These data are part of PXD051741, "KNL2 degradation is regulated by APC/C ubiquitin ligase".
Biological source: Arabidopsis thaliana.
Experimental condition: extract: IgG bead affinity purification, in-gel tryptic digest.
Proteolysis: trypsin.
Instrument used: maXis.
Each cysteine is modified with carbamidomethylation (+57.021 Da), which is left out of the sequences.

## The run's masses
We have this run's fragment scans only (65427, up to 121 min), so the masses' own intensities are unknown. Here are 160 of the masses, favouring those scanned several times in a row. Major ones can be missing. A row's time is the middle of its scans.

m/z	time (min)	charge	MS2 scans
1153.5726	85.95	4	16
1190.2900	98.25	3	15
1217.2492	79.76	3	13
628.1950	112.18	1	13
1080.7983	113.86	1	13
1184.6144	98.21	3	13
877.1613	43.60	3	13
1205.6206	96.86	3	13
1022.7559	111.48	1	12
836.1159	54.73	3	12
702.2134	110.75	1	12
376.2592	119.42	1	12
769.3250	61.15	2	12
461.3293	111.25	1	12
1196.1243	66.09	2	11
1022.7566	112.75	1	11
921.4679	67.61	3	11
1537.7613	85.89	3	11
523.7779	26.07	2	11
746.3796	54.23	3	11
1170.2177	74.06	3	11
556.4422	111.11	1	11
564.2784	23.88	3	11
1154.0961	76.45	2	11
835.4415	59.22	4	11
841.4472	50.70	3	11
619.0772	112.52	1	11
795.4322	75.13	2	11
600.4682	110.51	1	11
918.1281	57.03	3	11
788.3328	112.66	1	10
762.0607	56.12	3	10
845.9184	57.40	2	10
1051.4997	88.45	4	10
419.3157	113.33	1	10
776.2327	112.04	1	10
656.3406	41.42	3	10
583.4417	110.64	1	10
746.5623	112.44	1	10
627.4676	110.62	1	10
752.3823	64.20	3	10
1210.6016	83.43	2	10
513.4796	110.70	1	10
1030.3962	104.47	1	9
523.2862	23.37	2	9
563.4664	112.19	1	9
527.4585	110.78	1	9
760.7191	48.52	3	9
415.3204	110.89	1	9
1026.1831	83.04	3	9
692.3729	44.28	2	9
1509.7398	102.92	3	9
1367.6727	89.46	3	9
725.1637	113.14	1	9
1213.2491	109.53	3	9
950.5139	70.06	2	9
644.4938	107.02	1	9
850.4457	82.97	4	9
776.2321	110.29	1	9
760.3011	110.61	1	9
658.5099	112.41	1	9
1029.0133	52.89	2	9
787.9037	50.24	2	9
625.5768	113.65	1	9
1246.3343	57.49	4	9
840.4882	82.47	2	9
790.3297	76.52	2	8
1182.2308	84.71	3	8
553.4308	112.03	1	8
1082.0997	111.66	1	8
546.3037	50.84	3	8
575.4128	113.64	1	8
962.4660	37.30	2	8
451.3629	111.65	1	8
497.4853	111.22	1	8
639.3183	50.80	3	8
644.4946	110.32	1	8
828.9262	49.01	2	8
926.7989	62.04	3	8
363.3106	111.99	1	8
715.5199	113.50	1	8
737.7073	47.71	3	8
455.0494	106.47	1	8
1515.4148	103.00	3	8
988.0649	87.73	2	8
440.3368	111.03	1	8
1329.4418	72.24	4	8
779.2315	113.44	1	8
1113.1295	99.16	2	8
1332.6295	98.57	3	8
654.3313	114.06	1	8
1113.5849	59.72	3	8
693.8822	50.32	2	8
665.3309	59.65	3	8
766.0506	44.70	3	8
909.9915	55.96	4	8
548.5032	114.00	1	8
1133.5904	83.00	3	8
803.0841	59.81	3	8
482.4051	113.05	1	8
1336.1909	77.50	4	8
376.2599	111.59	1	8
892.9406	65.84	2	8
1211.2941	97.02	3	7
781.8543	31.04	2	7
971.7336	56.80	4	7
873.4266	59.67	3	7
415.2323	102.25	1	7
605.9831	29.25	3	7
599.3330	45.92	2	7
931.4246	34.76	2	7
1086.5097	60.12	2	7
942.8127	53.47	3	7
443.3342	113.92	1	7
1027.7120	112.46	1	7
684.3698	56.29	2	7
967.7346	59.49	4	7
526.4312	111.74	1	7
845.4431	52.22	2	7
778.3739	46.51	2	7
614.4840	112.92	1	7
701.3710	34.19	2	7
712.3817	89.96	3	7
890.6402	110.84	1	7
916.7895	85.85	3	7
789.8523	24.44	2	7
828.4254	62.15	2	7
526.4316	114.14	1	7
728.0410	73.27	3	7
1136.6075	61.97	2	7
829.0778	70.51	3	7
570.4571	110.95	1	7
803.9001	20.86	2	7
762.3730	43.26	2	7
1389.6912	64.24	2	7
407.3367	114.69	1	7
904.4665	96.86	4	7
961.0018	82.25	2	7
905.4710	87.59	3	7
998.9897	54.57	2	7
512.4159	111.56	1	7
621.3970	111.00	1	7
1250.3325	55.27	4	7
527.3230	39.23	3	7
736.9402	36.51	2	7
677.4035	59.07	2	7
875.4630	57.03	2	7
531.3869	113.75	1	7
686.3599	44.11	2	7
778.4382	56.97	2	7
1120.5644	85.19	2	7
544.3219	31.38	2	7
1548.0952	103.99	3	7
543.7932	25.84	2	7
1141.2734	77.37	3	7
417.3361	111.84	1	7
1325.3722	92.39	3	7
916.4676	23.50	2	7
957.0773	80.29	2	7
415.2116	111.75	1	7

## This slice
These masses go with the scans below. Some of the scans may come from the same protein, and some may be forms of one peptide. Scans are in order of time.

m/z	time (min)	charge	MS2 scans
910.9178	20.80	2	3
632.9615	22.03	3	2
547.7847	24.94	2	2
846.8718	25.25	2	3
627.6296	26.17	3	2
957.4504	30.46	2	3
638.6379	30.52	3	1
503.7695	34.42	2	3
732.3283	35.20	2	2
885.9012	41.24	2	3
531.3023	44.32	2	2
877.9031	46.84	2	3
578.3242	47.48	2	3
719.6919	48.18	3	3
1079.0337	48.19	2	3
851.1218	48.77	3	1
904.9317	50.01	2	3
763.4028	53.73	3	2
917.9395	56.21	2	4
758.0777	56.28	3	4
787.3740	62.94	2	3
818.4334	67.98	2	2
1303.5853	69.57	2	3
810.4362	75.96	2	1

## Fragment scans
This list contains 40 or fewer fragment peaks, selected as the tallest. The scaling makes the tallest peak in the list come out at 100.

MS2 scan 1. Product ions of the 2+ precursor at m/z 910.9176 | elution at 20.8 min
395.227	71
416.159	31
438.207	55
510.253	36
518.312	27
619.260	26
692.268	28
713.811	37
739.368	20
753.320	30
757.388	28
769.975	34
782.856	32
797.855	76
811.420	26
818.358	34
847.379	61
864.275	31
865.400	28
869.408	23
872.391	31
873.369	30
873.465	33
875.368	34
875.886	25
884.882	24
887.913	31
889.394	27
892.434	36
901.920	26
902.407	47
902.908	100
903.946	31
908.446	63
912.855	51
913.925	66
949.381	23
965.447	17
Labelled peaks: 395.227 (y3 +FTK); 510.253 (y4 +D); 739.368 (y6 +TQ); 818.358 (y14^2+); 438.207 (b4); 753.320 (b7 +GEE); 713.811 (b13^2+); 901.920 (precursor-H2O^2+); 902.407 (precursor-NH3^2+); 902.908 (precursor-NH3^2+ isotope)
Match: KGHDGEEVTETQDFTK
Estimated probability: 0.90

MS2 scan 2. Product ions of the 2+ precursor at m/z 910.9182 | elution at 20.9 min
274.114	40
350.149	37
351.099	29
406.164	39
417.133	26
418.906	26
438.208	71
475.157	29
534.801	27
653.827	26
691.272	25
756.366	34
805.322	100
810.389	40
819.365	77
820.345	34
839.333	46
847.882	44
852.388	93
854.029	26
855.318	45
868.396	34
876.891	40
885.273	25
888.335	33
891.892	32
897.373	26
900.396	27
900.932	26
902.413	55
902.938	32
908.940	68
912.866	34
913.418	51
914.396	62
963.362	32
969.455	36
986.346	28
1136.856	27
Labelled peaks: 868.396 (y7); 969.455 (y8 +T); 438.208 (b4); 852.388 (b8); 902.413 (precursor-NH3^2+)
Match: KGHDGEEVTETQDFTK
Estimated probability: 0.60

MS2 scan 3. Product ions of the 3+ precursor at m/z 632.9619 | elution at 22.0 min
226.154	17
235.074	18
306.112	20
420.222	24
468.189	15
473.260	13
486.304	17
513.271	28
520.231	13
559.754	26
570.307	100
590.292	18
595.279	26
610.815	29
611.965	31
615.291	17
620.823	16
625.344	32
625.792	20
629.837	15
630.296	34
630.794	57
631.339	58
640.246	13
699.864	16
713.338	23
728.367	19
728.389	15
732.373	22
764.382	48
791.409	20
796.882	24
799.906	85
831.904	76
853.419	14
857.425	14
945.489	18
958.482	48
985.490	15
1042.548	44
Labelled peaks: 853.419 (y7); 610.815 (y10^2+ +NRP); 831.904 (y14^2+); 235.074 (b2 +SM[Oxidation]); 306.112 (b3 +A); 799.906 (y14-CH4SO^2+)
Match: SM[Oxidation]AENQNRPPSTM[Oxidation]FVR
Estimated probability: 0.90

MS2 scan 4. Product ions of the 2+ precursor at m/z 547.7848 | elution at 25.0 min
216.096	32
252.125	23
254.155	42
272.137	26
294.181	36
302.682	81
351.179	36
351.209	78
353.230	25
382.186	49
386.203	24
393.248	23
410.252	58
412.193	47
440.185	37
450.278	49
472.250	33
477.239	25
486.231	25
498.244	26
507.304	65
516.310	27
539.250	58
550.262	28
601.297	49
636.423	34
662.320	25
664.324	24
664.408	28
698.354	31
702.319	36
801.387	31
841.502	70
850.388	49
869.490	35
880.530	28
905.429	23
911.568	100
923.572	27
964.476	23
Labelled peaks: 294.181 (y2 +FK); 393.248 (y3 +V); 440.185 (b4); 539.250 (b5 +V); 702.319 (b6 +Y); 801.387 (b7 +V); 412.193 (a4)
Match: STNHVYVFK
Estimated probability: 0.55

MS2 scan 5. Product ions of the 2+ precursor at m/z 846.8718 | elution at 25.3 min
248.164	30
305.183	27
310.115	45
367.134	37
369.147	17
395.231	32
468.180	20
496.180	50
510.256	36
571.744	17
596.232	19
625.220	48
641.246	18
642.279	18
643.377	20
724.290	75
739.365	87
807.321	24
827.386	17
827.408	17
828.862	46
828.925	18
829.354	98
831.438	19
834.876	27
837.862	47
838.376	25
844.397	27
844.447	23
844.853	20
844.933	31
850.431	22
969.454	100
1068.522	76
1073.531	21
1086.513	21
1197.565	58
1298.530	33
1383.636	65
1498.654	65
Relative to scan 1, the neutral mass is about 128.09 Da lighter. Recurring here: that scan's y3, y4 and y6. Shifted by that mass: scan 1's b4 to 310.115 (b3 here), b7 to 625.220 (b6 here).
Labelled peaks: 248.164 (y2 +TK); 395.231 (y3 +F); 510.256 (y4 +D); 739.365 (y6 +TQ); 969.454 (y8 +TE); 1068.522 (y9 +V); 1197.565 (y10 +E); 1383.636 (y12 +GE); 1498.654 (y13 +D); 310.115 (b3 +GHD); 367.134 (b4 +G); 496.180 (b5 +E); 625.220 (b6 +E); 724.290 (b7 +V); 807.321 (b8-H2O); 641.246 (b12-NH3^2+); 837.862 (precursor-H2O^2+)
Match: GHDGEEVTETQDFTK
Estimated probability: 0.99

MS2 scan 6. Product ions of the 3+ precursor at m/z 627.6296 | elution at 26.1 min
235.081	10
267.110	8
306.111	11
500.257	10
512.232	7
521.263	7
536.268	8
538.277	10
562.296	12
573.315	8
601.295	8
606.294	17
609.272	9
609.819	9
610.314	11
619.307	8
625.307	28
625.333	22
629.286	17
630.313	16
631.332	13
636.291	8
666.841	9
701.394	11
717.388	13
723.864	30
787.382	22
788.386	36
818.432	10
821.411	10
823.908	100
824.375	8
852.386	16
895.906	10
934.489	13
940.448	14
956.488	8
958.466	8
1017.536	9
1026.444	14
Labelled peaks: 934.489 (y8); 666.841 (y11^2+ +QNR); 723.864 (y12^2+ +N); 788.386 (y13^2+ +E); 823.908 (y14^2+ +A); 306.111 (b3 +SM[Oxidation]A); 1026.444 (b9-H2O); 606.294 (precursor-CH4SO^3+)
Match: SM[Oxidation]AENQNRPPSTMFVR
Estimated probability: 0.90

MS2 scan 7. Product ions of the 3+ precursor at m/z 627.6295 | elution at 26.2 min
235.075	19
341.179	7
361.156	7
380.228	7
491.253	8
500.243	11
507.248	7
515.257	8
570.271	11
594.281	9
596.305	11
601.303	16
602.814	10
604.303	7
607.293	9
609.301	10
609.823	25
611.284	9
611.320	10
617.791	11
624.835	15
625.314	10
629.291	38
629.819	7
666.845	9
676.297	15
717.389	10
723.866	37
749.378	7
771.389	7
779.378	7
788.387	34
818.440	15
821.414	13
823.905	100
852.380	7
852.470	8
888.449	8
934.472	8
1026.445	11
The same precursor as scan 6 and at about the same time. The peaks in common include scan 6's y8, y11^2+, y12^2+, y13^2+ and y14^2+.
Labelled peaks: 934.472 (y8); 602.814 (y10^2+ +NR); 666.845 (y11^2+ +Q); 723.866 (y12^2+ +N); 788.387 (y13^2+ +E); 823.905 (y14^2+ +A); 235.075 (b2 +SM[Oxidation]); 779.378 (y13-H2O^2+); 1026.445 (b9-H2O)
Match: SM[Oxidation]AENQNRPPSTMFVR
Estimated probability: 0.90

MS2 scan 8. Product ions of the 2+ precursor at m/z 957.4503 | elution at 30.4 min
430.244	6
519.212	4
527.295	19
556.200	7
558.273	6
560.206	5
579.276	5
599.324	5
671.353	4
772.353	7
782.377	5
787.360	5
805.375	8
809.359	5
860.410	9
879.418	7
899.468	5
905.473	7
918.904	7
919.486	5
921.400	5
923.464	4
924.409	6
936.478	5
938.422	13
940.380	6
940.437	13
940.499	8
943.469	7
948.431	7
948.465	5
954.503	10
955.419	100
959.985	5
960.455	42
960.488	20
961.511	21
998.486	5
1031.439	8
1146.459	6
Labelled peaks: 430.244 (y4); 527.295 (y5 +P); 998.486 (y10); 860.410 (y16^2+); 560.206 (b5); 1031.439 (b9); 1146.459 (b10 +D); 948.431 (precursor-H2O^2+)
Match: HGSYDKLDDDGLAPPGTR
Estimated probability: 0.90

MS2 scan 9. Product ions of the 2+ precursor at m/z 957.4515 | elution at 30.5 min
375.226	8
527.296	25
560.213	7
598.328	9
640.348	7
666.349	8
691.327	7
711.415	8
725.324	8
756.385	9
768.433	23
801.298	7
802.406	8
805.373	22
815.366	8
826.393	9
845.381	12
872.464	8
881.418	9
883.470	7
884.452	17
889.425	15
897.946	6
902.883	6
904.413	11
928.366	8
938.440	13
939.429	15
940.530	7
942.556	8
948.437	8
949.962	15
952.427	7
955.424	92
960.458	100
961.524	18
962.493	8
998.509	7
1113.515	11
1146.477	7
Same precursor as scan 8 and at about the same time. Shared peaks include that scan's b5, b10 and y5.
Labelled peaks: 527.296 (y5); 598.328 (y6 +A); 711.415 (y7 +L); 768.433 (y8 +G); 883.470 (y9 +D); 998.509 (y10 +D); 1113.515 (y11 +D); 560.213 (b5); 1146.477 (b10); 948.437 (precursor-H2O^2+)
Match: HGSYDKLDDDGLAPPGTR
Estimated probability: 0.90

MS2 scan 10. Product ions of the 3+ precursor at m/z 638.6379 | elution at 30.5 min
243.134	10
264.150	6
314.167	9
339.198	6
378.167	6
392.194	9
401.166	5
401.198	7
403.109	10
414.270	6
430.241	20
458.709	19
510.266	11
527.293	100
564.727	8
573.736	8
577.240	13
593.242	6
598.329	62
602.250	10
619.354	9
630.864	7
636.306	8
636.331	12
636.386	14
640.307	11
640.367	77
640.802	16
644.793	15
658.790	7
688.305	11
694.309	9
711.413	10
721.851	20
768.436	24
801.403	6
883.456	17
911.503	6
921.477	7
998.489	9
The same neutral mass as scan 9, in a different charge state and at about the same time. The peaks in common include scan 9's y5, y6, y7, y8, y9 and y10.
Labelled peaks: 430.241 (y4); 527.293 (y5 +P); 264.150 (y5^2+); 598.329 (y6 +A); 711.413 (y7 +L); 768.436 (y8 +G); 883.456 (y9 +D); 998.489 (y10 +D); 688.305 (b6); 401.198 (b7^2+ +L); 458.709 (b8^2+ +D); 573.736 (b10^2+ +DD); 602.250 (b11^2+ +G); 658.790 (b12^2+ +L); 694.309 (b13^2+ +A); 510.266 (y5-NH3); 392.194 (b7-H2O^2+); 564.727 (b10-H2O^2+); 593.242 (b11-H2O^2+); 401.166 (int. DDGL); 403.109 (int. DDDG)
Match: HGSYDKLDDDGLAPPGTR
Estimated probability: 0.99

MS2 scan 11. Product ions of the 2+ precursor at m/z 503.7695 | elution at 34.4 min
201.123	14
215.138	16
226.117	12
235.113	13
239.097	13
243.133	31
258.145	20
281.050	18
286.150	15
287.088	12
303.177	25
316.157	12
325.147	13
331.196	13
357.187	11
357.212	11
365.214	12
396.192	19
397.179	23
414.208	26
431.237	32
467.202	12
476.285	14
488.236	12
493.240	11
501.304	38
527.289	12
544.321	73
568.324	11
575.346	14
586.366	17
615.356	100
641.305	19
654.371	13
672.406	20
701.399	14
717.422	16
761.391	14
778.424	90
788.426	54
Labelled peaks: 303.177 (y2 +QR); 431.237 (y3 +Q); 544.321 (y4 +L); 615.356 (y5 +A); 778.424 (y6 +Y); 286.150 (y2-NH3); 414.208 (y3-NH3); 527.289 (y4-NH3); 761.391 (y6-NH3); 201.123 (a2)
Match: DIYALQQR
Estimated probability: 0.99

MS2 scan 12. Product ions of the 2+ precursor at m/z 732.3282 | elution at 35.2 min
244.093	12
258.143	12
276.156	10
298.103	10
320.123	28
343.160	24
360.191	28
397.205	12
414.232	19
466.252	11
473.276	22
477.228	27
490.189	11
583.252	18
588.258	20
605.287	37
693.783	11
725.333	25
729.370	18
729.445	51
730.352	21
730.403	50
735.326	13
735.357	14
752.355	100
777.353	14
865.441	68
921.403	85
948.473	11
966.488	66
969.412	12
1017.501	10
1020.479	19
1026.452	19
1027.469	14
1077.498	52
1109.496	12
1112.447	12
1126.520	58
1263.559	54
Labelled peaks: 276.156 (y2 +EK); 477.228 (y4 +NS); 605.287 (y5 +Q); 752.355 (y6 +F); 865.441 (y7 +L); 966.488 (y8 +T); 1126.520 (y9 +C); 258.143 (y2-H2O); 588.258 (y5-NH3); 735.326 (y6-NH3); 948.473 (y8-H2O); 1109.496 (y9-NH3); 320.123 (b3-H2O); 969.412 (b8-H2O)
Match: SSYCTLFQNSEK
Estimated probability: 0.99

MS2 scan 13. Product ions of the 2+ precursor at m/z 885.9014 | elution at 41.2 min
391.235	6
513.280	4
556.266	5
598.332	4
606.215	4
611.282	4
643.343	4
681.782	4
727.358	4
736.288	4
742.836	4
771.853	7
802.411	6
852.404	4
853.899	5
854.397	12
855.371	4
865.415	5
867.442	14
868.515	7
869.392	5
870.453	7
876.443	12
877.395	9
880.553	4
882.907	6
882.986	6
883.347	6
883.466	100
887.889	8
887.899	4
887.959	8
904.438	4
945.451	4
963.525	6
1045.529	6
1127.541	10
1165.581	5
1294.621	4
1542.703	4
Labelled peaks: 391.235 (y3 +FPK); 963.525 (y9); 1165.581 (y11 +SD); 1294.621 (y12 +E); 1542.703 (y14 +M[Oxidation]T); 771.853 (y14^2+); 853.899 (precursor-CH4SO^2+); 877.395 (precursor-NH3^2+)
Match: PMM[Oxidation]TESDGETATLFPK
Estimated probability: 0.75

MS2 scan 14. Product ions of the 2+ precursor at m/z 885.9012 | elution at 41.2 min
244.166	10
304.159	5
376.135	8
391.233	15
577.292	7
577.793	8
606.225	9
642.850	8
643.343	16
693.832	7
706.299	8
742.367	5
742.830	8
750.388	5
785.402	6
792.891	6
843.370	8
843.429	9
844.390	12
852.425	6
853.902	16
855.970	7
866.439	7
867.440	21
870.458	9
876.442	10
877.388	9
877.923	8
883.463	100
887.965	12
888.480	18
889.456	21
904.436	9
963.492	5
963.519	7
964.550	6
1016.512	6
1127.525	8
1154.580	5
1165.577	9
Labelled peaks: 244.166 (y2 +PK); 391.233 (y3 +F); 963.519 (y9); 1165.577 (y11 +SD); 376.135 (b3 +PMM[Oxidation]); 606.225 (b5 +TE); 888.480 (y8-H2O); 889.456 (y8-NH3); 853.902 (precursor-CH4SO^2+); 877.388 (precursor-NH3^2+)
Match: PMM[Oxidation]TESDGETATLFPK
Estimated probability: 0.50
Not ruled out: PM[Oxidation]MTESDGETATLFPK - 0.25
The fragments leave the site open.

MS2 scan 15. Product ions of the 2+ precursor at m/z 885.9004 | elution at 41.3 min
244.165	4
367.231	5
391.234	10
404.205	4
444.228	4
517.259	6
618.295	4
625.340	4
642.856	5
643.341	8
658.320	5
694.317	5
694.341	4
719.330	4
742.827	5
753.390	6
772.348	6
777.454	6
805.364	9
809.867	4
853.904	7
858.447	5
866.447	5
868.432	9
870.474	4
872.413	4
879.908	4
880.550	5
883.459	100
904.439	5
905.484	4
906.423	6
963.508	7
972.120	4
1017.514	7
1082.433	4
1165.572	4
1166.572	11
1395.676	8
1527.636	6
Labelled peaks: 244.165 (y2 +PK); 391.234 (y3 +F); 777.454 (y7); 963.508 (y9 +GE); 1165.572 (y11 +SD); 1395.676 (y13 +TE); 1527.636 (b14); 853.904 (precursor-CH4SO^2+)
Match: PMM[Oxidation]TESDGETATLFPK
Estimated probability: 0.60
Not ruled out: PM[Oxidation]MTESDGETATLFPK - 0.30
The fragments leave the site open.

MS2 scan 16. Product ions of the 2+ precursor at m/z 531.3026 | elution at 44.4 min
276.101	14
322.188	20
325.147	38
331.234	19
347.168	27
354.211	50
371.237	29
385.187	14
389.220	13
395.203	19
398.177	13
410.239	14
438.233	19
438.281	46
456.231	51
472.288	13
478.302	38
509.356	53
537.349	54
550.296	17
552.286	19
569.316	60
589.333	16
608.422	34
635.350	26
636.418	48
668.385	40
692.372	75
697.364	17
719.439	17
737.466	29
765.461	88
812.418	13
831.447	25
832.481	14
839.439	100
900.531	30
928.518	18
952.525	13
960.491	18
Labelled peaks: 331.234 (y3 +AIK); 478.302 (y4 +F); 719.439 (y6 +LQ); 589.333 (y5-NH3); 325.147 (b3-H2O); 438.233 (b4-H2O)
Match: EVNLQFAIK
Estimated probability: 0.90

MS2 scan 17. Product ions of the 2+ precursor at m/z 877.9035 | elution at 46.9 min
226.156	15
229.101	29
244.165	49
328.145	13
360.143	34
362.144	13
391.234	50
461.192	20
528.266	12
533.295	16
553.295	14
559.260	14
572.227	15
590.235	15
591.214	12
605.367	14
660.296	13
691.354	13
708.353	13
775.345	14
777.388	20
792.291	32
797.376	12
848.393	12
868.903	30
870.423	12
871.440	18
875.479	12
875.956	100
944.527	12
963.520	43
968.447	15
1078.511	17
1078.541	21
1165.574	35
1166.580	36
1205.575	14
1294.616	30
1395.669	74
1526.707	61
Labelled peaks: 244.165 (y2 +PK); 391.234 (y3 +F); 605.367 (y5 +TL); 963.520 (y9); 1078.541 (y10 +D); 1165.574 (y11 +S); 1294.616 (y12 +E); 1395.669 (y13 +T); 1526.707 (y14 +M); 229.101 (b2 +PM); 360.143 (b3 +M); 461.192 (b4 +T); 590.235 (b5 +E); 792.291 (b7 +SD); 226.156 (y2-H2O); 572.227 (b5-H2O); 868.903 (precursor-H2O^2+); 1166.580 (y11 isotope)
Match: PMMTESDGETATLFPK
Estimated probability: 0.99

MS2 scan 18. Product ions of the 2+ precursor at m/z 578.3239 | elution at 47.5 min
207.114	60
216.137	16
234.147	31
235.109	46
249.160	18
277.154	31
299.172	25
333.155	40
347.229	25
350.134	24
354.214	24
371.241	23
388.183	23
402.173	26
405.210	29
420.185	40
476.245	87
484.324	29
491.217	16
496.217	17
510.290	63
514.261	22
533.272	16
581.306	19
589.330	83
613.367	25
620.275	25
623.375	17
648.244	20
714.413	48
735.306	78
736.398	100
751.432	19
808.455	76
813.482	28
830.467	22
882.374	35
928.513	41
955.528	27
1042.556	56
Labelled peaks: 234.147 (y2 +SK); 347.229 (y3 +L); 510.290 (y4 +Y); 623.375 (y5 +I); 751.432 (y6 +Q); 808.455 (y7 +G); 955.528 (y8 +F); 1042.556 (y9 +S); 405.210 (b4); 533.272 (b5 +Q); 216.137 (y2-H2O); 299.172 (int. GQI); 333.155 (int. FGQ); 420.185 (int. SFGQ)
Match: ISFGQIYLSK
Estimated probability: 0.99

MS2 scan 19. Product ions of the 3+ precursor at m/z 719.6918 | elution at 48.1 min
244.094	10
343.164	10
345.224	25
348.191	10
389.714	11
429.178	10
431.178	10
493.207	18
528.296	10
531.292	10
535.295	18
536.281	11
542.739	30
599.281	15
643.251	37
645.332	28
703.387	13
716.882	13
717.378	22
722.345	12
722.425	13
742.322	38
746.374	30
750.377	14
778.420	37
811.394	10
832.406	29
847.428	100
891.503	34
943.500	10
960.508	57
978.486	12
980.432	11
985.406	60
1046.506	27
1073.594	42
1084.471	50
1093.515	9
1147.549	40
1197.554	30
Labelled peaks: 345.224 (y3 +GLR); 531.292 (y5 +AD); 645.332 (y6 +N); 746.374 (y7 +T); 847.428 (y8 +T); 960.508 (y9 +L); 1073.594 (y10 +L); 643.251 (b6); 742.322 (b7 +V); 429.178 (b8^2+ +D); 985.406 (b9 +Q); 493.207 (b9^2+); 1084.471 (b10 +V); 542.739 (b10^2+); 1197.554 (b11 +L); 599.281 (b11^2+); 528.296 (y10-H2O^2+); 244.094 (int. DQ); 343.164 (int. VDQ)
Match: HSETGMVDQVLLTTNADGLR
Estimated probability: 0.99

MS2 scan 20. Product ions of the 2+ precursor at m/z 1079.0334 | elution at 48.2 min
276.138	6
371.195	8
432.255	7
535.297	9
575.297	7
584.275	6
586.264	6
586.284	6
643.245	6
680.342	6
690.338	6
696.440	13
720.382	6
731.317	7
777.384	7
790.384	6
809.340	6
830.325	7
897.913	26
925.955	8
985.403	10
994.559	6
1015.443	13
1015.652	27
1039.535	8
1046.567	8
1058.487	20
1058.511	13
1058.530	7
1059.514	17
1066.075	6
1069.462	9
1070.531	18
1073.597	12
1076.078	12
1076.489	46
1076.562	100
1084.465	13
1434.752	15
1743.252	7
Same neutral mass as scan 19, in a different charge state and at about the same time. The peaks in common include scan 19's b6, b9, b10 and y10.
Labelled peaks: 1073.597 (y10); 643.245 (b6); 985.403 (b9 +VDQ); 1084.465 (b10 +V); 897.913 (b17-H2O^2+); 1070.531 (precursor-NH3^2+)
Match: HSETGMVDQVLLTTNADGLR
Estimated probability: 0.60

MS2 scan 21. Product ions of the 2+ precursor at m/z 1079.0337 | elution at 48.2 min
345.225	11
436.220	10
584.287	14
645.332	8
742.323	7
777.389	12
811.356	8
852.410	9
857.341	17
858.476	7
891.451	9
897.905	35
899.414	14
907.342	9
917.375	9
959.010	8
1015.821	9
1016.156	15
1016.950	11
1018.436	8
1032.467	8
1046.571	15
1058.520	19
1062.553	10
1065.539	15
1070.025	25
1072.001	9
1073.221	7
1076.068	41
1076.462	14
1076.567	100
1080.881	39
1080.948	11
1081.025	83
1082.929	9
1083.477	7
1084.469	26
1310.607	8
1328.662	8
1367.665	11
The same neutral mass as scan 19, in a different charge state and at about the same time. Recurring here: that scan's b7, b10, y3 and y6.
Labelled peaks: 345.225 (y3 +GLR); 645.332 (y6 +NAD); 742.323 (b7); 857.341 (b8 +D); 1084.469 (b10 +QV); 897.905 (b17-H2O^2+); 1070.025 (precursor-H2O^2+)
Match: HSETGMVDQVLLTTNADGLR
Estimated probability: 0.90

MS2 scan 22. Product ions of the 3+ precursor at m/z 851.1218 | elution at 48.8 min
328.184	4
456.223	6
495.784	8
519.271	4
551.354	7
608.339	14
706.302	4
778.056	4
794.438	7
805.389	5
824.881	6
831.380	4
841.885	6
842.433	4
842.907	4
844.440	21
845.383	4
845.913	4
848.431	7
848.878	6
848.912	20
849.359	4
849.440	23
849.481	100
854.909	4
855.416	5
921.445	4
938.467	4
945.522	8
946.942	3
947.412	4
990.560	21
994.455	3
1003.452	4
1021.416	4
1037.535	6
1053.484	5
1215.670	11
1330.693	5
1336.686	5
Labelled peaks: 551.354 (y5); 794.438 (y8 +N[Deamidated]GA); 990.560 (y10 +PV); 495.784 (y10^2+); 1215.670 (y12 +PQ); 608.339 (y12^2+); 1330.693 (y13 +D); 456.223 (b4); 938.467 (b9); 1037.535 (b10 +V); 1336.686 (b13 +LAD); 921.445 (b9-NH3)
Match: AQQQPSNAIVLADPQPVN[Deamidated]GAPPPLK
Estimated probability: 0.85

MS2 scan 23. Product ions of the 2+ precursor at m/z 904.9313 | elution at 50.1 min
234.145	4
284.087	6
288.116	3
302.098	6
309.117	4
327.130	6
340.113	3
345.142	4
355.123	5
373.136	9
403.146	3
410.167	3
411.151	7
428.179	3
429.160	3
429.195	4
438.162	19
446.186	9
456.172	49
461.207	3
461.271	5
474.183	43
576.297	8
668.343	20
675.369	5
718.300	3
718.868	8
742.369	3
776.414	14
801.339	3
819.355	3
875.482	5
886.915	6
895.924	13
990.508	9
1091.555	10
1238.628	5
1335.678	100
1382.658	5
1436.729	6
Labelled peaks: 234.145 (y2 +SK); 461.271 (y4 +NI); 576.297 (y5 +D); 675.369 (y6 +V); 776.414 (y7 +T); 875.482 (y8 +V); 990.508 (y9 +D); 1091.555 (y10 +T); 1238.628 (y11 +F); 1335.678 (y12 +P); 668.343 (y12^2+); 1436.729 (y13 +T); 718.868 (y13^2+); 302.098 (b3 +EGD); 373.136 (b4 +A); 474.183 (b5 +T); 718.300 (b7 +PF); 819.355 (b8 +T); 284.087 (b3-H2O); 355.123 (b4-H2O); 456.172 (b5-H2O); 801.339 (b8-H2O); 345.142 (a4); 446.186 (a5); 895.924 (precursor-H2O^2+); 288.116 (int. DAT)
Match: EGDATPFTDVTVDNISK
Estimated probability: 0.99

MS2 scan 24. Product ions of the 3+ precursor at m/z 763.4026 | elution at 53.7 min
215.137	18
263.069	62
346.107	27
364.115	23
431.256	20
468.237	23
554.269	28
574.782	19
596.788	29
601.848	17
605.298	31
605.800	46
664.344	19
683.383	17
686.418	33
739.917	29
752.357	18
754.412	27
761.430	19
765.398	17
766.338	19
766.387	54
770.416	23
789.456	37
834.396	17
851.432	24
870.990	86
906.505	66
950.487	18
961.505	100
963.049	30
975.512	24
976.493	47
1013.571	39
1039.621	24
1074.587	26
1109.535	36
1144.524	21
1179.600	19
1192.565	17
Labelled peaks: 686.418 (y6); 1039.621 (y9 +PQK); 601.848 (y10^2+ +Y); 683.383 (y11^2+ +Y); 739.917 (y12^2+ +L); 789.456 (y13^2+ +V); 870.990 (y14^2+ +Y); 906.505 (y15^2+ +A); 963.049 (y16^2+ +L); 1013.571 (y17^2+ +T); 263.069 (b2 +M[Oxidation]D); 364.115 (b3 +T); 346.107 (b3-H2O)
Match: M[Oxidation]DTLAYVLYYPQKPLVTTR
Estimated probability: 0.99

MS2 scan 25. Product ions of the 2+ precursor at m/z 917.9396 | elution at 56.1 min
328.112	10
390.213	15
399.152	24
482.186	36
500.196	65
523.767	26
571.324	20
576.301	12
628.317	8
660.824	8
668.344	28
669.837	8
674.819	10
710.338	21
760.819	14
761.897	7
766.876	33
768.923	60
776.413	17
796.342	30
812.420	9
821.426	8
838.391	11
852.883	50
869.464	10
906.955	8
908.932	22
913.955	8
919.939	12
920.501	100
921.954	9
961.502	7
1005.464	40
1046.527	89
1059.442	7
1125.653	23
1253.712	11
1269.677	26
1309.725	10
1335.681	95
Labelled peaks: 576.301 (y5); 776.413 (y7 +TV); 1335.681 (y12); 668.344 (y12^2+); 328.112 (b3 +[Delta:H(2)C(2)]-EGD); 399.152 (b4 +A); 500.196 (b5 +T); 1059.442 (b10); 482.186 (b5-H2O); 908.932 (precursor-H2O^2+)
Match: [Delta:H(2)C(2)]-EGDATPFTDVTVDNISK
Estimated probability: 0.40

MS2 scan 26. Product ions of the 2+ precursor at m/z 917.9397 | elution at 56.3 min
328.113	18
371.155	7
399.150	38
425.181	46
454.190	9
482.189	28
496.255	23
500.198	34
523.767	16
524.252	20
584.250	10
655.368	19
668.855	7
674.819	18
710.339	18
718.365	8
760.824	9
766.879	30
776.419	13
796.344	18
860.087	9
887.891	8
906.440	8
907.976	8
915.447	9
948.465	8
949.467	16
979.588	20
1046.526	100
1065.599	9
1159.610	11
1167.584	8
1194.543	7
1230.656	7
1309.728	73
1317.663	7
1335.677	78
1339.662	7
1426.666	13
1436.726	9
Labelled peaks: 776.419 (y7); 1335.677 (y12); 1436.726 (y13 +T); 328.113 (b3 +[Delta:H(2)C(2)]-EGD); 399.150 (b4 +A); 500.198 (b5 +T); 1317.663 (y12-H2O); 482.189 (b5-H2O); 371.155 (a4)
Match: [Delta:H(2)C(2)]-EGDATPFTDVTVDNISK
Estimated probability: 0.40

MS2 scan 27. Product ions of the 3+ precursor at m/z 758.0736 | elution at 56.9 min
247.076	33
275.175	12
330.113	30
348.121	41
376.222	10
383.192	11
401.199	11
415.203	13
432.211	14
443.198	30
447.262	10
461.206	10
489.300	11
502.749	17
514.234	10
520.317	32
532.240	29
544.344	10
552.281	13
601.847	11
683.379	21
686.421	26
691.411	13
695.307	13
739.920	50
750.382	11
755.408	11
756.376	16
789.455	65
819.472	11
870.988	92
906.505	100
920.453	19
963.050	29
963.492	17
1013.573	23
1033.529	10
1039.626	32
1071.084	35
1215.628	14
Relative to scan 24, the neutral mass is about 15.99 Da lighter. Recurring here: that scan's y10^2+, y11^2+, y12^2+, y13^2+, y14^2+, y15^2+, y16^2+ and y17^2+. Moved by the same mass: that scan's b2 to 247.076, b3 to 348.121.
Labelled peaks: 686.421 (y6); 1039.626 (y9 +PQK); 520.317 (y9^2+); 601.847 (y10^2+ +Y); 683.379 (y11^2+ +Y); 739.920 (y12^2+ +L); 789.455 (y13^2+ +V); 870.988 (y14^2+ +Y); 906.505 (y15^2+ +A); 963.050 (y16^2+ +L); 1013.573 (y17^2+ +T); 1071.084 (y18^2+ +D); 247.076 (b2 +MD); 348.121 (b3 +T); 461.206 (b4 +L); 532.240 (b5 +A); 695.307 (b6 +Y); 330.113 (b3-H2O); 443.198 (b4-H2O); 514.234 (b5-H2O); 376.222 (int. YVL); 447.262 (int. LAYV)
Match: MDTLAYVLYYPQKPLVTTR
Estimated probability: 0.99

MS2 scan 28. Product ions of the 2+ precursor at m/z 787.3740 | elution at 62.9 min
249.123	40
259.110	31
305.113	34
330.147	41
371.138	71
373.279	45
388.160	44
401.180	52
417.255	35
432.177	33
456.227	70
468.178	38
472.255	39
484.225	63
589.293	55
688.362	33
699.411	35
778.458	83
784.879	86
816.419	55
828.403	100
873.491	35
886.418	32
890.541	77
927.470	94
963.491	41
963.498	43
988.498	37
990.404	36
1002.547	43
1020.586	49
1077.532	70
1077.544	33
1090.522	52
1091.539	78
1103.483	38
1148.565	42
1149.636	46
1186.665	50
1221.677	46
Labelled peaks: 589.293 (y5); 688.362 (y6 +V); 816.419 (y7 +Q); 963.491 (y8 +F); 1077.532 (y9 +N); 1148.565 (y10 +A)
Match: NFYANFQVDEIGR as its M+1 isotope
Estimated probability: 0.90

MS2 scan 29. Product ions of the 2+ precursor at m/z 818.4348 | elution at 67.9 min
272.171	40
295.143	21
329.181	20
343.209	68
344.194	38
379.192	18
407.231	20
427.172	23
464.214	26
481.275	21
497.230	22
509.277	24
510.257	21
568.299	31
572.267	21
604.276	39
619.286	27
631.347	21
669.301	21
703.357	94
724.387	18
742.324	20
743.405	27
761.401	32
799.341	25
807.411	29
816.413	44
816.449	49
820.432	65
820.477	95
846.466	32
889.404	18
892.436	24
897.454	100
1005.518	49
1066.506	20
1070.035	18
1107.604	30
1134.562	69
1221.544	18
Labelled peaks: 272.171 (y2 +PR); 343.209 (y3 +A); 761.401 (y7); 892.436 (y8 +M); 1005.518 (y9 +L); 1134.562 (y10 +E); 631.347 (b5)
Match: LLFQELMSM[Oxidation]AIAPR
Estimated probability: 0.85

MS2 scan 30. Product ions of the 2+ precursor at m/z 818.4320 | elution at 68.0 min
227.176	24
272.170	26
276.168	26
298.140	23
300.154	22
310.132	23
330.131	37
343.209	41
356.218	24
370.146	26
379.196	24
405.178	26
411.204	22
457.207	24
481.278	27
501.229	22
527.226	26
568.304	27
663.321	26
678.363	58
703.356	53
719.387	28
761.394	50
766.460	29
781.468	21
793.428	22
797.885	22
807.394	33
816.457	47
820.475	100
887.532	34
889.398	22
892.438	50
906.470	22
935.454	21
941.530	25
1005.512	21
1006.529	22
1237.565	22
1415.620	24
Same precursor as scan 29 and at about the same time. Recurring here: scan 29's y2, y3, y7, y8 and y9.
Labelled peaks: 272.170 (y2 +PR); 343.209 (y3 +A); 761.394 (y7); 892.438 (y8 +M); 1005.512 (y9 +L); 227.176 (b2 +LL)
Match: LLFQELMSM[Oxidation]AIAPR
Estimated probability: 0.90

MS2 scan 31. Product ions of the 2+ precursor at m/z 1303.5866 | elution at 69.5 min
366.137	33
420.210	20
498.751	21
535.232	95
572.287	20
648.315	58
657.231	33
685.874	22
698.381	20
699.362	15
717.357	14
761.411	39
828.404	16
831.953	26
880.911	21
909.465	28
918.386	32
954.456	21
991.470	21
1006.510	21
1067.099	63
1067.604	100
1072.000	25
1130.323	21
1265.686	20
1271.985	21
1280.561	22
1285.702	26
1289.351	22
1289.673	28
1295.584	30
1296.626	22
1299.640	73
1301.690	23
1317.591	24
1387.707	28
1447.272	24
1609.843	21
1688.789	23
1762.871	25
Labelled peaks: 420.210 (y4); 535.232 (y5 +N[Deamidated]); 648.315 (y6 +I); 761.411 (y7 +I); 1688.789 (y15); 572.287 (b5); 918.386 (b8 +GEC); 1296.626 (y12-NH3)
Match: DLTELGECPYDQGGYFIIN[Deamidated]GSEK
Estimated probability: 0.75

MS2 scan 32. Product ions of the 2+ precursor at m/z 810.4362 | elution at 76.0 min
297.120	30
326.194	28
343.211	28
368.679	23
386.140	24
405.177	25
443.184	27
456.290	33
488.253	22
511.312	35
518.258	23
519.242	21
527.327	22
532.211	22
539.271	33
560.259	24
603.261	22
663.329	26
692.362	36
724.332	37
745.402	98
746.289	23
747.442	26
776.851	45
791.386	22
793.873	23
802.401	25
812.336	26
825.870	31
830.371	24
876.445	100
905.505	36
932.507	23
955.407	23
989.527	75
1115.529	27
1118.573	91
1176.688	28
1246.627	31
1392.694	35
Compared with scan 30, this peptide measures about 15.99 Da lighter. The peaks in common include scan 30's y3. Shifted by that mass: that scan's y7 to 745.402, y8 to 876.445, y9 to 989.527.
Labelled peaks: 343.211 (y3 +APR); 456.290 (y4 +I); 527.327 (y5 +A); 745.402 (y7 +SM); 876.445 (y8 +M); 989.527 (y9 +L); 1118.573 (y10 +E); 1246.627 (y11 +Q); 405.177 (int. FQE); 518.258 (int. LFQE)
Match: LLFQELMSMAIAPR
Estimated probability: 0.99

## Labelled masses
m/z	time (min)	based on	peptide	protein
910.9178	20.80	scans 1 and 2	KGHDGEEVTETQDFTK	NRPB2
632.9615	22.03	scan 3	SM[Oxidation]AENQNRPPSTM[Oxidation]FVR	NRPB2
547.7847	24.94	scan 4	STNHVYVFK (uncertain)	NRPB2, if the peptide is right
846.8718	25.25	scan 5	GHDGEEVTETQDFTK	NRPB2
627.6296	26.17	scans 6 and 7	SM[Oxidation]AENQNRPPSTMFVR	NRPB2
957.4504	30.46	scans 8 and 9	HGSYDKLDDDGLAPPGTR	NRPB2
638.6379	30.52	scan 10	HGSYDKLDDDGLAPPGTR	NRPB2
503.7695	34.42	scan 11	DIYALQQR	NRPB2
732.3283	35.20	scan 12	SSYCTLFQNSEK	NRPB2
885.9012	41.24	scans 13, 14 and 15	PMM[Oxidation]TESDGETATLFPK (uncertain)	NRPB2, if the peptide is right
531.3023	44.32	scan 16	EVNLQFAIK	NRPB2
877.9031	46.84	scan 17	PMMTESDGETATLFPK	NRPB2
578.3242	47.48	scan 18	ISFGQIYLSK	NRPB2
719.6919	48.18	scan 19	HSETGMVDQVLLTTNADGLR	NRPB2
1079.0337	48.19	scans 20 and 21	HSETGMVDQVLLTTNADGLR	NRPB2
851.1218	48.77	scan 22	AQQQPSNAIVLADPQPVN[Deamidated]GAPPPLK	ALPHAC-AD
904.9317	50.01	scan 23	EGDATPFTDVTVDNISK	NRPB2
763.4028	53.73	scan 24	M[Oxidation]DTLAYVLYYPQKPLVTTR	NRPB2
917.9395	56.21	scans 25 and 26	[Delta:H(2)C(2)]-EGDATPFTDVTVDNISK (only a guess)	NRPB2, if the peptide is right
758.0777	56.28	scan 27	MDTLAYVLYYPQKPLVTTR	NRPB2
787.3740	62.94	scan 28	NFYANFQVDEIGR as its M+1 isotope	ATPA
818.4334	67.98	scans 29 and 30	LLFQELMSM[Oxidation]AIAPR	NRPB2
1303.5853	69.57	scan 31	DLTELGECPYDQGGYFIIN[Deamidated]GSEK (uncertain)	NRPB2, if the peptide is right
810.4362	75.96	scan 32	LLFQELMSMAIAPR	NRPB2

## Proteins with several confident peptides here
- Scans 1, 3, 5, 6, 7, 8, 9, 10, 11, 12, 15, 16, 17, 18, 19, 21, 23, 24, 27, 29, 30 and 32: 13 peptides of DNA-directed RNA polymerase II subunit 2 (NRPB2, P38420). These scans cover residues 88-113, 137-152, 164-175, 230-245, 433-441, 642-649, 752-770, 850-867, 904-923, 1002-1018 and 1162-1175 of its 1188 residues. Scans 2, 4, 13, 14, 20, 25, 26 and 31 may belong here too.